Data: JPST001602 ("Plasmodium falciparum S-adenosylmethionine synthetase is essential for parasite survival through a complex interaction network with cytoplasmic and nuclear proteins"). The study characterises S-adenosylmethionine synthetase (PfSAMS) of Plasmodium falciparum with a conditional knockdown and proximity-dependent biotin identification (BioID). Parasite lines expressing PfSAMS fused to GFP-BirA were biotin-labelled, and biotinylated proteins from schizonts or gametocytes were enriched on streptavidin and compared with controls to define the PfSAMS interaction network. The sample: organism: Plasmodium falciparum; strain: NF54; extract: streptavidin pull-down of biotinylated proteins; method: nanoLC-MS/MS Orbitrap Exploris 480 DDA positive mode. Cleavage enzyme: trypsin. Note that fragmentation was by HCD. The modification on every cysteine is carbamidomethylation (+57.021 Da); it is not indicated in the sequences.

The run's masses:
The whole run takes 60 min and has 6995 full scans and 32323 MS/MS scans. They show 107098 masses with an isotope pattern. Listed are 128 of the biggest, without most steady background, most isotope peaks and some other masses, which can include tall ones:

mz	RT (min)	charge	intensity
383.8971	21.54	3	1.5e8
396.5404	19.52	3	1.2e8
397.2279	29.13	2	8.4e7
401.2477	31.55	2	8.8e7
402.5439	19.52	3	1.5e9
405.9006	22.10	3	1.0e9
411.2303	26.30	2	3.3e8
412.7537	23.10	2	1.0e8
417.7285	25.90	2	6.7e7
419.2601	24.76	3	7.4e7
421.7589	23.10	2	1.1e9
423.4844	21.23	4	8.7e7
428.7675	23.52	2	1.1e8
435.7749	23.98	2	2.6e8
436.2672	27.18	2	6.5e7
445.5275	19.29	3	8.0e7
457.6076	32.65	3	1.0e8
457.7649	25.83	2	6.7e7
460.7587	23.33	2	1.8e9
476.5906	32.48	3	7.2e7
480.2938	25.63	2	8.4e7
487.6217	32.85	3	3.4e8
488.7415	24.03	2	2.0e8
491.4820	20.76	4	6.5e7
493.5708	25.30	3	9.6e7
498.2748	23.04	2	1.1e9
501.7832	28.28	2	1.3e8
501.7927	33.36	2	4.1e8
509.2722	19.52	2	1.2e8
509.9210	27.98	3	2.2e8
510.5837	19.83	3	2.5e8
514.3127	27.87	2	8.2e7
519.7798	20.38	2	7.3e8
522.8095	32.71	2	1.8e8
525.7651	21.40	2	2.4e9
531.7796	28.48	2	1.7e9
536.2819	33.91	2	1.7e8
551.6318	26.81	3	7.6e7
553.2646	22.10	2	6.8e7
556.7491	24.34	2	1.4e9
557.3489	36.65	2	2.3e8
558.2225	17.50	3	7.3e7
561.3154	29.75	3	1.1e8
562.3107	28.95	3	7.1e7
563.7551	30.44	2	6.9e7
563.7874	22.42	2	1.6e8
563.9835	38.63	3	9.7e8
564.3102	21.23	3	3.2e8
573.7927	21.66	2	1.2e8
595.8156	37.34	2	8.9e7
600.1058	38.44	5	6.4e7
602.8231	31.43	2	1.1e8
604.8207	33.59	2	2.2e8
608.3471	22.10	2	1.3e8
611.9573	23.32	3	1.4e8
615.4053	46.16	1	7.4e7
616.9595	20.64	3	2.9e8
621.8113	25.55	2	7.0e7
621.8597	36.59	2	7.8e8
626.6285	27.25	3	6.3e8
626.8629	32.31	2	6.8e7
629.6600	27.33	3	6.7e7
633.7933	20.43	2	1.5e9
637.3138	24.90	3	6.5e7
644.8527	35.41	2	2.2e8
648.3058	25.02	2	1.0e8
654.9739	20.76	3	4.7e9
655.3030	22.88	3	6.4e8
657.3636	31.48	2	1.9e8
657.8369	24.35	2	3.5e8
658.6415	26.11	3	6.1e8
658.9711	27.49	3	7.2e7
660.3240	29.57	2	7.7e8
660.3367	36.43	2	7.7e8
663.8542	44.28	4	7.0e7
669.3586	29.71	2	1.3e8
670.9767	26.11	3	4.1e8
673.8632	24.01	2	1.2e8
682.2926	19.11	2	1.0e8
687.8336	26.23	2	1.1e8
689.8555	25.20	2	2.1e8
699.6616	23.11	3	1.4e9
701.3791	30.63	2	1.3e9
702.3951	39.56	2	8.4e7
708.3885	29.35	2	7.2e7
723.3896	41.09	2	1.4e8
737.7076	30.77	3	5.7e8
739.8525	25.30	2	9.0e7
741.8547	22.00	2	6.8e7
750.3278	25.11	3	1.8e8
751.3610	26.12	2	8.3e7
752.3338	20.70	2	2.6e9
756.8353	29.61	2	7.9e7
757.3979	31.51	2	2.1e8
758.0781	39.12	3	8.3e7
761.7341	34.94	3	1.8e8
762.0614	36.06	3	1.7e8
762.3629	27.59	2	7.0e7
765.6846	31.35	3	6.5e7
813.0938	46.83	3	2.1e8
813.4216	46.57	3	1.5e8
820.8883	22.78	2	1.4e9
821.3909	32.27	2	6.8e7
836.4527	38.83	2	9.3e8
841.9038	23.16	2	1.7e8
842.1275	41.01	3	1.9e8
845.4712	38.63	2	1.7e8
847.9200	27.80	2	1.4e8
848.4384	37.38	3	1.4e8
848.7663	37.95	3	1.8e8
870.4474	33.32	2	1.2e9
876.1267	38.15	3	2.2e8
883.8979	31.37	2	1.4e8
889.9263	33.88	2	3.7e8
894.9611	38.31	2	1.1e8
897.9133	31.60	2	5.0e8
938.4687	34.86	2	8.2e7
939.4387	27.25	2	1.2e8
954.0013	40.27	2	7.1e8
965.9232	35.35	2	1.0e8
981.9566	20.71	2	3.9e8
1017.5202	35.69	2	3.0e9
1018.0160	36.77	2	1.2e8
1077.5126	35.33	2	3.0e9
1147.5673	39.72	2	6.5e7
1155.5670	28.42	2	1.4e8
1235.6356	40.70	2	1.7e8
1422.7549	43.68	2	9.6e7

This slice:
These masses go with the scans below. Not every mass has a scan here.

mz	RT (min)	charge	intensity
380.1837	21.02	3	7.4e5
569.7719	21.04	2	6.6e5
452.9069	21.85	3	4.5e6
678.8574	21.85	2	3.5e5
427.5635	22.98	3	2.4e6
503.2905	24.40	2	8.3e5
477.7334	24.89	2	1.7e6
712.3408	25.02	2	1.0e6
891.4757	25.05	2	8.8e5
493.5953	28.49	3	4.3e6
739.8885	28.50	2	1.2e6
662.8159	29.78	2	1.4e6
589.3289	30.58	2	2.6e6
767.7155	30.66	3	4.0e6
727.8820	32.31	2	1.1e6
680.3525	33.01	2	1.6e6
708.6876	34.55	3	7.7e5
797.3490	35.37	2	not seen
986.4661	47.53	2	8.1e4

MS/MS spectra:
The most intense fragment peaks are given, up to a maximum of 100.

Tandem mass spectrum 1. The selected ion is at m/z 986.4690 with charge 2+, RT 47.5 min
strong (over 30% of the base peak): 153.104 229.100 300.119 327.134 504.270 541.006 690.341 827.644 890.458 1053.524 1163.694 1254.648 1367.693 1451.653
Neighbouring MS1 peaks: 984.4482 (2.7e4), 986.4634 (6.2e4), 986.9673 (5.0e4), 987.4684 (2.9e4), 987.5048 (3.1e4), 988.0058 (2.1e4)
Peptide call: NDPMFNSIYSLWEDLK
Match probability: 0.90
Explained peaks: int. PM at 229.10, b3 at 327.13, y4 at 504.27, y5 at 690.34, y7 at 890.46, y8 at 1053.52, y11 at 1367.69, b12-NH3 at 1451.65

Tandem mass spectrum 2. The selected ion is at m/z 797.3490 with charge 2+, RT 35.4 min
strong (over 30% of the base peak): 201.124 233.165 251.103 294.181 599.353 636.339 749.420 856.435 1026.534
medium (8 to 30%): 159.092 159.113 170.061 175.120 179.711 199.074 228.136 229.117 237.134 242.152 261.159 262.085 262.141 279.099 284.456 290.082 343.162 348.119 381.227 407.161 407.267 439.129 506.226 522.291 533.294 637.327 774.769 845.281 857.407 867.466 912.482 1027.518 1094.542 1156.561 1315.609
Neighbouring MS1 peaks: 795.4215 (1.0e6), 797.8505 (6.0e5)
Peptide call: DYCENYINDIFK
Match probability: 0.99
Explained peaks: int. DI-CO at 201.12, int. IN at 228.14, int. DI at 229.12, int. IF-CO at 233.17, a2 at 251.10, int. IF at 261.16, int. CE-CO at 262.09, b2 at 279.10, int. CE at 290.08, y2 at 294.18, int. IND at 343.16, y3 at 407.27, b3 at 439.13, int. YIND at 506.23, y4 at 522.29, y5 at 636.34, y6 at 749.42, b6 at 845.28, y7 at 912.48, y8 at 1026.53, y10 at 1315.61

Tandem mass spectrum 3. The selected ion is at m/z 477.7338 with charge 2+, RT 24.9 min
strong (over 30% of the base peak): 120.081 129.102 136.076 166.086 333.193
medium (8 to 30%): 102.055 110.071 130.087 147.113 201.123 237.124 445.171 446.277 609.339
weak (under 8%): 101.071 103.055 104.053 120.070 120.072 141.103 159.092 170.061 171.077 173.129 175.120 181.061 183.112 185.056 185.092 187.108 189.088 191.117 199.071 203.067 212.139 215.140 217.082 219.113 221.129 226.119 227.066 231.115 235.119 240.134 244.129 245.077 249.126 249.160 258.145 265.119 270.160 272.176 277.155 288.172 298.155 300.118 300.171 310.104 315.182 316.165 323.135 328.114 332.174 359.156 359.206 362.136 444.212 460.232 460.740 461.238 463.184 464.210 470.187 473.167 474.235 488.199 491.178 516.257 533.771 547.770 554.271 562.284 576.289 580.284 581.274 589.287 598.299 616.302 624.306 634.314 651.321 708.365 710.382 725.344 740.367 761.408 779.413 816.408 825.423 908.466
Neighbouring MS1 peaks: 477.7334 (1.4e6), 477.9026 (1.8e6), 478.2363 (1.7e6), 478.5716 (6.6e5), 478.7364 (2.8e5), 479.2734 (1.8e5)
Peptide call: EDTYIWK
Match probability: 0.99
Explained peaks: a1 at 102.06, y1-H2O at 129.10, y1-NH3 at 130.09, Imm-Y at 136.08, y1 at 147.11, Imm-W at 159.09, a2 at 217.08, b2-H2O at 227.07, b2 at 245.08, y2-H2O at 315.18, y2-NH3 at 316.17, b3-H2O at 328.11, y2 at 333.19, y3 at 446.28, b4-H2O at 491.18, y4 at 609.34, y5 at 710.38, y6 at 825.42

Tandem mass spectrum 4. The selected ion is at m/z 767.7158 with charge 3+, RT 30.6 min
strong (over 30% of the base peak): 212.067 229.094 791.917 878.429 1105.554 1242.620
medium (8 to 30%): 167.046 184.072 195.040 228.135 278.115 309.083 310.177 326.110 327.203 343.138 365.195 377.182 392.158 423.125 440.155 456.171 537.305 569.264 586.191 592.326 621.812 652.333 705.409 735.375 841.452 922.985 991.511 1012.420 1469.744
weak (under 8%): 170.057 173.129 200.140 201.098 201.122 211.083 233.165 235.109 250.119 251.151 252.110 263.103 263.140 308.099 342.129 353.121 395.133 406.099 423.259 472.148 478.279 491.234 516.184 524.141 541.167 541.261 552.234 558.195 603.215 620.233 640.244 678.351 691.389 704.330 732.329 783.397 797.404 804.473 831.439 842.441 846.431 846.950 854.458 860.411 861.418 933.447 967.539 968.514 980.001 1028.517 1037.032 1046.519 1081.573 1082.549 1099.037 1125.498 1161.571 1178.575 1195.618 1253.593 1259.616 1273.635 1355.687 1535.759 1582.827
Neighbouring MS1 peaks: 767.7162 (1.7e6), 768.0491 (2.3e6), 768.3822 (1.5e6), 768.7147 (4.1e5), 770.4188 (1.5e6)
Peptide call: NNNNYVLNIHNIPEDNLYK
Match probability: 0.99
Explained peaks: int. LN-CO at 200.14, a2 at 201.10, b2-H2O at 211.08, b2-NH3 at 212.07, int. LN at 228.14, b2 at 229.09, int. NY-CO at 250.12, int. IH at 251.15, int. HN at 252.11, int. YV at 263.14, int. NY at 278.12, y2 at 310.18, b3-NH3 at 326.11, int. VLN at 327.20, int. PED at 342.13, b3 at 343.14, int. NIH at 365.20, int. NYV at 377.18, int. NNY at 392.16, y3 at 423.26, b4-NH3 at 440.16, int. PEDN at 456.17, int. LNIH at 478.28, y4 at 537.31, b5-NH3 at 603.22, y10 2+ at 621.81, y5 at 652.33, y11 2+ at 678.35, y12 2+ at 735.38, y13-NH3 2+ at 783.40, y13 2+ at 791.92, y14 2+ at 841.45, y7-H2O at 860.41, y7 at 878.43, y15 2+ at 922.99, y16 2+ at 980.00, y8 at 991.51, y17-NH3 2+ at 1028.52, y17 2+ at 1037.03, y9 at 1105.55, b10-H2O at 1178.58, y10 at 1242.62, y11 at 1355.69, y12 at 1469.74, y13 at 1582.83

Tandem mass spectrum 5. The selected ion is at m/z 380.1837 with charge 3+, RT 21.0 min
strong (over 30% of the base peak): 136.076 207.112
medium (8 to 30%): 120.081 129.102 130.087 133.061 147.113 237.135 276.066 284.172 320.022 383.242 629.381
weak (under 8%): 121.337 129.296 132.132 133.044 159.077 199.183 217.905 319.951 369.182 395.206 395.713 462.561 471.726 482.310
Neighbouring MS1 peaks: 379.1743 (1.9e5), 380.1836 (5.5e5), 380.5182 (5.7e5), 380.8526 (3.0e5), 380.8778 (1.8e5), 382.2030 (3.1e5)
Peptide call: AYDCFVVHK
Match probability: 0.99
Explained peaks: Imm-F at 120.08, y1-H2O at 129.10, y1-NH3 at 130.09, Imm-C(cam) at 133.04, Imm-Y at 136.08, y1 at 147.11, a2 at 207.11, int. VH at 237.14, int. DC at 276.07, y2 at 284.17, y3 at 383.24, y6 2+ at 395.21, y4 at 482.31, y5 at 629.38

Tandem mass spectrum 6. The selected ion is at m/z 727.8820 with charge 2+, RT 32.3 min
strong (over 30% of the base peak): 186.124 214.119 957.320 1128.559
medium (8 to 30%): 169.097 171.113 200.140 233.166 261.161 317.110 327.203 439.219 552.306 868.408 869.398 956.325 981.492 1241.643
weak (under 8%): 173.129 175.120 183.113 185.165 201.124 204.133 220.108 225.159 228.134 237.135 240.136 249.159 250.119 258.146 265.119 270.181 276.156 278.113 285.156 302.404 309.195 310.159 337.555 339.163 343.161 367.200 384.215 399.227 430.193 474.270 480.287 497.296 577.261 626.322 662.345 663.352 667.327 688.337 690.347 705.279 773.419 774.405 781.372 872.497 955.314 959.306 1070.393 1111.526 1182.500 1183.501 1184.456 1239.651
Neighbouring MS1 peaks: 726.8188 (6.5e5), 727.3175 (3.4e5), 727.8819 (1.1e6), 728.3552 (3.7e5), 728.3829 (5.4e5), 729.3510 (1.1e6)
Peptide call: NVIFISNDIYEK
Match probability: 0.99
Explained peaks: int. IS-CO at 173.13, int. IS-H2O at 183.11, a2 at 186.12, int. IS at 201.12, b2 at 214.12, int. IF-CO at 233.17, y2-H2O at 258.15, int. IF at 261.16, y2 at 276.16, b3-H2O at 309.20, int. SND at 317.11, b3 at 327.20, int. NDI at 343.16, int. ISND at 430.19, y3 at 439.22, b4 at 474.27, y4 at 552.31, y11-NH3 2+ at 662.35, y5 at 667.33, y6 at 781.37, y7 at 868.41, y8 at 981.49, y9-NH3 at 1111.53, y9 at 1128.56, y10 at 1241.64

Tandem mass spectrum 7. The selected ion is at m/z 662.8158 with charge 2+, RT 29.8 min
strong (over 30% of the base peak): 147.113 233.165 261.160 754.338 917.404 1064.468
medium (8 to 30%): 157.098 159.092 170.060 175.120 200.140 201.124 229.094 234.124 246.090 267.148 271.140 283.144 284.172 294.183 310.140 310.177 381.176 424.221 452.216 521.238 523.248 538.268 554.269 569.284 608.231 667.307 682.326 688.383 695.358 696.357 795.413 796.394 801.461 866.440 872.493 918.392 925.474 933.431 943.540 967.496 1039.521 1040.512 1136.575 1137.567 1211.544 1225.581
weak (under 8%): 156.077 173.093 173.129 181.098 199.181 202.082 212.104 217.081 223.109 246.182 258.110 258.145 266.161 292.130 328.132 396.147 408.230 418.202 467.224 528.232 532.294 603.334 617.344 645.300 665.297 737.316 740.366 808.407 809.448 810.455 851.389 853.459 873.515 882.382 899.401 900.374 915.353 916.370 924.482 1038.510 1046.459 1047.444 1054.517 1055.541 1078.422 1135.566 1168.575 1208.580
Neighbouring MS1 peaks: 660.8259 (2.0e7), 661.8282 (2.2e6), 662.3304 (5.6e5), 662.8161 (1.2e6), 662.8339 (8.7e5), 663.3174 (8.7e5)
Peptide call: LFFYSENNYK
Match probability: 0.99
Explained peaks: y1 at 147.11, a2 at 233.17, b2 at 261.16, y2 at 310.18, b3 at 408.23, y3 at 424.22, y4-NH3 at 521.24, y4 at 538.27, y5 at 667.31, y6-NH3 at 737.32, y6 at 754.34, y7-H2O at 899.40, y7-NH3 at 900.37, y7 at 917.40, y8-H2O at 1046.46, y8-NH3 at 1047.44, y8 at 1064.47, y9 at 1211.54

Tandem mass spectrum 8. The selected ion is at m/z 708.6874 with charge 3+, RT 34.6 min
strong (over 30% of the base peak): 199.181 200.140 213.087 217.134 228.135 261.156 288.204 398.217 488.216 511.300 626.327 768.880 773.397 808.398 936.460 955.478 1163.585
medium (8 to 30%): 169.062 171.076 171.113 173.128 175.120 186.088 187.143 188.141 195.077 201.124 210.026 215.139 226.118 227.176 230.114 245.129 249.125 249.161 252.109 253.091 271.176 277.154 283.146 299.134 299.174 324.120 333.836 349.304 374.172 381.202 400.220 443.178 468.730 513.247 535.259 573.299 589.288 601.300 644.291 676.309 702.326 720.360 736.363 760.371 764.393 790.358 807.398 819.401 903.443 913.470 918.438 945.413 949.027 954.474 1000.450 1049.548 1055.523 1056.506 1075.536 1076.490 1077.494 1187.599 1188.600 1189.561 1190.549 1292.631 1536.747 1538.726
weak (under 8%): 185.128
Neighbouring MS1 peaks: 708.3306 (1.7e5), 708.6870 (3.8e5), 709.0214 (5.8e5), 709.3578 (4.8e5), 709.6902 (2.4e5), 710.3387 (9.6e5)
Peptide call: LGQTSTPFENIYFDIHNK
Match probability: 0.99
Explained peaks: b2 at 171.11, y2 at 261.16, a3 at 271.18, b3 at 299.17, int. PFE at 374.17, y3 at 398.22, b4 at 400.22, y7 2+ at 468.73, int. PFEN at 488.22, y4 at 511.30, int. FDIH at 513.25, y9-H2O 2+ at 573.30, int. PFENI at 601.30, y5 at 626.33, y11 2+ at 720.36, y12-NH3 2+ at 760.37, y12 2+ at 768.88, y6 at 773.40, y13 2+ at 819.40, y7-H2O at 918.44, y7 at 936.46, y8 at 1049.55, y9 at 1163.59, b11 at 1188.60, y10 at 1292.63, y12 at 1536.75

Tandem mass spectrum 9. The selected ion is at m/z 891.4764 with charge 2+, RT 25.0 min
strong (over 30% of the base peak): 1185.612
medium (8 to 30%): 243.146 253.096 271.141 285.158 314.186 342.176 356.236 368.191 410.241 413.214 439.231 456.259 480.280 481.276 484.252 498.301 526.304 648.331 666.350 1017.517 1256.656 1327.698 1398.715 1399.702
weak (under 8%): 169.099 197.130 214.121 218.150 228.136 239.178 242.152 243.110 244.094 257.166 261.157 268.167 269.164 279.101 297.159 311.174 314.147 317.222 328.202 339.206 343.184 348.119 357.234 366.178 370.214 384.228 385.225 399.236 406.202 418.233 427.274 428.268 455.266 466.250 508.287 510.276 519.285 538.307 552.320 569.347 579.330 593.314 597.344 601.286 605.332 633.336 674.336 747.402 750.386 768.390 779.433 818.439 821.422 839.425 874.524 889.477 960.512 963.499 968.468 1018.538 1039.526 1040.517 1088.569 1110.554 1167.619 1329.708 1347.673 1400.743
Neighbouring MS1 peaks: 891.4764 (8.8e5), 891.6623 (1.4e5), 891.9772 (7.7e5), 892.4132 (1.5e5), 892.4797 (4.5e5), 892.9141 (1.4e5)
Peptide call: unidentified

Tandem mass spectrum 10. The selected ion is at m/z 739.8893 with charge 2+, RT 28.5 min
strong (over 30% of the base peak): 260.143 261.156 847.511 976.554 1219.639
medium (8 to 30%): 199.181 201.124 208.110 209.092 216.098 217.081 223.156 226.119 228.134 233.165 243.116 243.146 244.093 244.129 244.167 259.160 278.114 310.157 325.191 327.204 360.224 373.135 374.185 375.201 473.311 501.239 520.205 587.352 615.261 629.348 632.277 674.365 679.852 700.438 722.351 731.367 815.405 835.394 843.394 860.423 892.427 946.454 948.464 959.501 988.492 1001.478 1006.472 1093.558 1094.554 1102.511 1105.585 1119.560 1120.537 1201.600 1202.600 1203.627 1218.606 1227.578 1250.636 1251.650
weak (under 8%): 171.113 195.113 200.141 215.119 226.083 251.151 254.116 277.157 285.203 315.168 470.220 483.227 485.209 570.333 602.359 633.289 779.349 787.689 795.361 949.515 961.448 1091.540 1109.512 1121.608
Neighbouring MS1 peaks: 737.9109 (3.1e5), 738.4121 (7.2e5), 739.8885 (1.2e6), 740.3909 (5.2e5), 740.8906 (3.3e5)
Peptide call: MKNEEFLNLVNK
Match probability: 0.99
Explained peaks: int. LN-CO at 200.14, int. NE-CO at 216.10, int. NE-H2O at 226.08, int. LN at 228.13, b2-NH3 at 243.12, y2-H2O at 243.15, int. NE at 244.09, y2-NH3 at 244.13, b2 at 260.14, y2 at 261.16, int. NLV at 327.20, y3 at 360.22, int. NEE at 373.14, b3 at 374.19, y4 at 473.31, b4-H2O at 485.21, int. NEEF at 520.21, y5-NH3 at 570.33, y5 at 587.35, b5 at 632.28, y11 2+ at 674.37, y6 at 700.44, precursor-NH3 2+ at 731.37, b6 at 779.35, y7 at 847.51, b7 at 892.43, y8 at 976.55, b8 at 1006.47, b9-NH3 at 1102.51, y9 at 1105.59, b9 at 1119.56, b10-NH3 at 1201.60, y10-NH3 at 1202.60, b10 at 1218.61, y10 at 1219.64

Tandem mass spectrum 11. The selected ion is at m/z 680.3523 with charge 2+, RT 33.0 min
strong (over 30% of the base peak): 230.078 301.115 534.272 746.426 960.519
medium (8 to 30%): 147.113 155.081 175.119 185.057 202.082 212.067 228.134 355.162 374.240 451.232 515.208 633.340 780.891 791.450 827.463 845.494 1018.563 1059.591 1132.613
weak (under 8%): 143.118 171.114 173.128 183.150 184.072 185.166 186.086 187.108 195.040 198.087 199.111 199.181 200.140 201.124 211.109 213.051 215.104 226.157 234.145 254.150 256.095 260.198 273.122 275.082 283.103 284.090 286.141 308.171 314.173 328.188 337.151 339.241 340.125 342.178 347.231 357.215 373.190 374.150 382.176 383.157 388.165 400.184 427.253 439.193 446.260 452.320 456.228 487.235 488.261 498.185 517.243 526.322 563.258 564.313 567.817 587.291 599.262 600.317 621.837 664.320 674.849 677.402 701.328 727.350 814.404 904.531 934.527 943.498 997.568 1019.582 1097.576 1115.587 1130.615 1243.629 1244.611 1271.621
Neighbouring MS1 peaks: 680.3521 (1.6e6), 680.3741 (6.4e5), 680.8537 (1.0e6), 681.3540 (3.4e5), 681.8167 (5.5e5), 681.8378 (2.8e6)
Peptide call: DNAVDVLVCNIK
Match probability: 0.99
Explained peaks: int. AV-CO at 143.12, y1 at 147.11, int. AV at 171.11, int. NA at 186.09, int. VD-CO at 187.11, a2 at 202.08, b2-H2O at 212.07, b2-NH3 at 213.05, int. VD at 215.10, b2 at 230.08, y2 at 260.20, a3 at 273.12, int. CN at 275.08, b3-H2O at 283.10, b3-NH3 at 284.09, int. AVD at 286.14, b3 at 301.12, int. VDV at 314.17, int. DVL at 328.19, y3-NH3 at 357.22, int. LVC at 373.19, int. VCN at 374.15, y3 at 374.24, b4-H2O at 382.18, b4-NH3 at 383.16, int. CNI at 388.17, b4 at 400.18, int. VDVL at 427.25, int. LVCN at 487.24, b5-NH3 at 498.19, b5 at 515.21, y4-NH3 at 517.24, y4 at 534.27, y5 at 633.34, y6 at 746.43, y7 at 845.49, y8-NH3 at 943.50, y8 at 960.52, y9 at 1059.59
Apparently also in the isolation window: VQNNLNLIFER (2+), giving y1 at 175.12, b2 at 228.13, b3 at 342.18, y3 at 451.23, y4 at 564.31, y5 at 677.40, y7 at 904.53, y8 at 1018.56, y9 at 1132.61

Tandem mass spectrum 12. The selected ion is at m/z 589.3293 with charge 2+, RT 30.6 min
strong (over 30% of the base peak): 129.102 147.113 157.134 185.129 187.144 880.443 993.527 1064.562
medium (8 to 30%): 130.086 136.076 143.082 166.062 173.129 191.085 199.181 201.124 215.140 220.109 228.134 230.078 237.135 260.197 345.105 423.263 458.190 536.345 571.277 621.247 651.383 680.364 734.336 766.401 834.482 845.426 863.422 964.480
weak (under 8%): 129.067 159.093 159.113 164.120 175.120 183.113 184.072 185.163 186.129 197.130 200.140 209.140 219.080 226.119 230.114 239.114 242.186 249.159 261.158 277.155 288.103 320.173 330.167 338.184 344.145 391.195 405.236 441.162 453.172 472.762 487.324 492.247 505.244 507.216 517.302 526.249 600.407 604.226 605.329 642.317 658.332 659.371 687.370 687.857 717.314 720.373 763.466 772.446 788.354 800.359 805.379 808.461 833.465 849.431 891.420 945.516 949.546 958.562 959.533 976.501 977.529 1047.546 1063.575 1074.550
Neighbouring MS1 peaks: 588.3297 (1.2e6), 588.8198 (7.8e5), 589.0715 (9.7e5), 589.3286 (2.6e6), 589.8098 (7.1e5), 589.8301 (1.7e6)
Peptide call: IALNDDLYIK
Match probability: 0.99
Explained peaks: y1-H2O at 129.10, y1-NH3 at 130.09, Imm-Y at 136.08, y1 at 147.11, a2 at 157.13, b2 at 185.13, int. LN-CO at 200.14, int. LN at 228.13, int. ND at 230.08, y2-H2O at 242.19, int. LY-CO at 249.16, y2 at 260.20, int. LY at 277.16, int. DDL at 344.15, int. NDD at 345.11, y3 at 423.26, int. LNDD at 458.19, y4 at 536.35, b6 at 642.32, y6 at 766.40, y7-NH3 at 863.42, y7 at 880.44, y8-NH3 at 976.50, y8 at 993.53, y9-NH3 at 1047.55, y9 at 1064.56
Apparently also in the isolation window: VHTVLISTQHAEDIKYEQLK (4+), giving b2 at 237.14, b3 at 338.18, y4 at 517.30, y5 at 680.36, y6 at 808.46

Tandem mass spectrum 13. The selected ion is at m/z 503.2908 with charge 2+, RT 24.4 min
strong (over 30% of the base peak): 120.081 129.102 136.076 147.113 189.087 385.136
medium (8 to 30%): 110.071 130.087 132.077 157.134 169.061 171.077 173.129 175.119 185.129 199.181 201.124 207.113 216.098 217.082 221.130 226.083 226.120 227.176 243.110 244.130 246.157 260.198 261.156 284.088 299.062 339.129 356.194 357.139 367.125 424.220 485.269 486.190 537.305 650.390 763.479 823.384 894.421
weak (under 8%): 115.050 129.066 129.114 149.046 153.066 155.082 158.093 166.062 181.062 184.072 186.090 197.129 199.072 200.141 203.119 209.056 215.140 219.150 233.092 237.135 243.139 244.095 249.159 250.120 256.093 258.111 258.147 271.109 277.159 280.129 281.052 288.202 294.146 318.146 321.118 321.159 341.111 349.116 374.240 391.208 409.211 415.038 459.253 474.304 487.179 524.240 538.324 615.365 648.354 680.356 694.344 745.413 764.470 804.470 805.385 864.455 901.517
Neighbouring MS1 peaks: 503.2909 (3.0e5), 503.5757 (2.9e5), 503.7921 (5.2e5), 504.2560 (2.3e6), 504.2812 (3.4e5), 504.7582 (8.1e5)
Peptide call: NQLLIYNK
Match probability: 0.98
Explained peaks: y1-H2O at 129.10, y1-NH3 at 130.09, Imm-Y at 136.08, y1 at 147.11, b2-NH3 at 226.08, b2 at 243.11, y2-NH3 at 244.13, y2 at 261.16, b3 at 356.19, y3 at 424.22, y4 at 537.31, y5 at 650.39, y6 at 763.48

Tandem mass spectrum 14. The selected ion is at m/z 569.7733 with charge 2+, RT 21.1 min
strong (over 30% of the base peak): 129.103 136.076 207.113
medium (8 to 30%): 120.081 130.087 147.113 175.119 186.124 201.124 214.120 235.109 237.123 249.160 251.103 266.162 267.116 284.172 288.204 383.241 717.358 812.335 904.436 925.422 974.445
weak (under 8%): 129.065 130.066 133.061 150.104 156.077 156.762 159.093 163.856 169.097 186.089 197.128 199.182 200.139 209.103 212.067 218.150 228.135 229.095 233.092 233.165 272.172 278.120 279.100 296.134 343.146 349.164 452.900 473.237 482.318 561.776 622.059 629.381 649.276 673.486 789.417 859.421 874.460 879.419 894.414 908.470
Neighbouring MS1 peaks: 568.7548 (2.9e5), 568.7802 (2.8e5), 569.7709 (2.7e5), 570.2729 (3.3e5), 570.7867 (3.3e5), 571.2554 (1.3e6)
The same neutral mass as scan 5, in a different charge state and at about the same time. Recurring here: scan 5's y1, y2, y3, y4 and y5.
Peptide call: AYDCFVVHK
Match probability: 0.99
Explained peaks: Imm-F at 120.08, y1-H2O at 129.10, y1-NH3 at 130.09, Imm-Y at 136.08, y1 at 147.11, a2 at 207.11, b2 at 235.11, y2-H2O at 266.16, y2 at 284.17, y3 at 383.24, y4 at 482.32, y5 at 629.38, y6 at 789.42, y7 at 904.44

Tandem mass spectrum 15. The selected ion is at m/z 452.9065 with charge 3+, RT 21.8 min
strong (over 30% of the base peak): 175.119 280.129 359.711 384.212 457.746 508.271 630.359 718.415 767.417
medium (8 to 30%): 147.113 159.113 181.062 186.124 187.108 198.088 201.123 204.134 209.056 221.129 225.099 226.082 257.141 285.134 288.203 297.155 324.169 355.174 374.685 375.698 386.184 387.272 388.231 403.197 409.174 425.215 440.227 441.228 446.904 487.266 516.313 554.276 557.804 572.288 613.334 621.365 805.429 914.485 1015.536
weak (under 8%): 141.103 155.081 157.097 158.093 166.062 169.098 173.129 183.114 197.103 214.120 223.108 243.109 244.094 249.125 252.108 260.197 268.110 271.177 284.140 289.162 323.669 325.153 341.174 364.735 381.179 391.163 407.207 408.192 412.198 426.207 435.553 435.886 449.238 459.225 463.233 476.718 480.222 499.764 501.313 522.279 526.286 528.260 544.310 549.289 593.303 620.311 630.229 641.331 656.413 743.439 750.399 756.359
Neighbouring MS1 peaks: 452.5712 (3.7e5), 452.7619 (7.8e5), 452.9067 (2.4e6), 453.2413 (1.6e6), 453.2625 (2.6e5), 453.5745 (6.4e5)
Peptide call: QNVTFHNEVLR
Match probability: 0.99
Explained peaks: y1-NH3 at 158.09, int. VT-CO at 173.13, y1 at 175.12, int. VT-H2O at 183.11, int. NV-CO at 186.12, int. VT at 201.12, int. NV at 214.12, int. TF-CO at 221.13, b2-H2O at 225.10, b2-NH3 at 226.08, b2 at 243.11, int. NE at 244.09, int. TF at 249.13, int. HN at 252.11, int. FH-CO at 257.14, y2-NH3 at 271.18, int. FH at 285.13, y2 at 288.20, b3-H2O at 324.17, b3-NH3 at 325.15, b6-H2O 2+ at 355.17, y6-NH3 2+ at 375.70, y6 2+ at 384.21, int. TFH at 386.18, y3 at 387.27, b7-H2O 2+ at 412.20, b4-H2O at 425.22, precursor-H2O 3+ at 446.90, y7 2+ at 457.75, b8-H2O 2+ at 476.72, int. HNEV at 480.22, y8 2+ at 508.27, y4 at 516.31, y9-NH3 2+ at 549.29, y9 2+ at 557.80, b5-H2O at 572.29, y5-NH3 at 613.33, y5 at 630.36, y6 at 767.42, y7 at 914.49, y8 at 1015.54

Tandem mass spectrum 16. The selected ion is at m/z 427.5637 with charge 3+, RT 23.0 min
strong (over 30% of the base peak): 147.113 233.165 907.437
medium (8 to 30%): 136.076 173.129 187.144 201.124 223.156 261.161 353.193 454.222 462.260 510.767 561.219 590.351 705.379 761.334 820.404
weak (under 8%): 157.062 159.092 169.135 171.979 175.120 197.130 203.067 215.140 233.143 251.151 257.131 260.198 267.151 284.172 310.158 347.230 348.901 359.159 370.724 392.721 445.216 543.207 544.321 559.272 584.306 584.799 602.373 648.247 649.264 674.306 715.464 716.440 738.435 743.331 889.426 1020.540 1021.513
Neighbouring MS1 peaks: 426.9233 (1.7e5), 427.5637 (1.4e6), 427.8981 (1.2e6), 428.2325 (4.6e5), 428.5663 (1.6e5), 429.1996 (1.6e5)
Peptide call: IFISDDKDSLK
Match probability: 0.99
Explained peaks: y1 at 147.11, int. IS-CO at 173.13, int. IS at 201.12, int. SD at 203.07, a2 at 233.17, y2 at 260.20, b2 at 261.16, y3 at 347.23, y6 2+ at 353.19, int. DDK at 359.16, y8-H2O 2+ at 445.22, y8 2+ at 454.22, y4 at 462.26, y9 2+ at 510.77, b10-NH3 2+ at 559.27, y10 2+ at 584.31, y5 at 590.35, y6 at 705.38, y7 at 820.40, y8-H2O at 889.43, y8 at 907.44, y9 at 1020.54

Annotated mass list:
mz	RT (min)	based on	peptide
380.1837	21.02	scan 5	AYDCFVVHK
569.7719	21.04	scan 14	AYDCFVVHK
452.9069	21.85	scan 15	QNVTFHNEVLR
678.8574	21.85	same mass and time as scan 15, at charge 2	QNVTFHNEVLR
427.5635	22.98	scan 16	IFISDDKDSLK
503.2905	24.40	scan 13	NQLLIYNK
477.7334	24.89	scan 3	EDTYIWK
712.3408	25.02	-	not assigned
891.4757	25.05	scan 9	not assigned
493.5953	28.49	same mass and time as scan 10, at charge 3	MKNEEFLNLVNK
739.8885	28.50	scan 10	MKNEEFLNLVNK
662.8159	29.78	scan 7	LFFYSENNYK
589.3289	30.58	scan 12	IALNDDLYIK
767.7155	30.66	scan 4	NNNNYVLNIHNIPEDNLYK
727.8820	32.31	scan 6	NVIFISNDIYEK
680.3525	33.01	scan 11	DNAVDVLVCNIK
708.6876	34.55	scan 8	LGQTSTPFENIYFDIHNK
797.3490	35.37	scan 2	DYCENYINDIFK
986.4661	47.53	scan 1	NDPMFNSIYSLWEDLK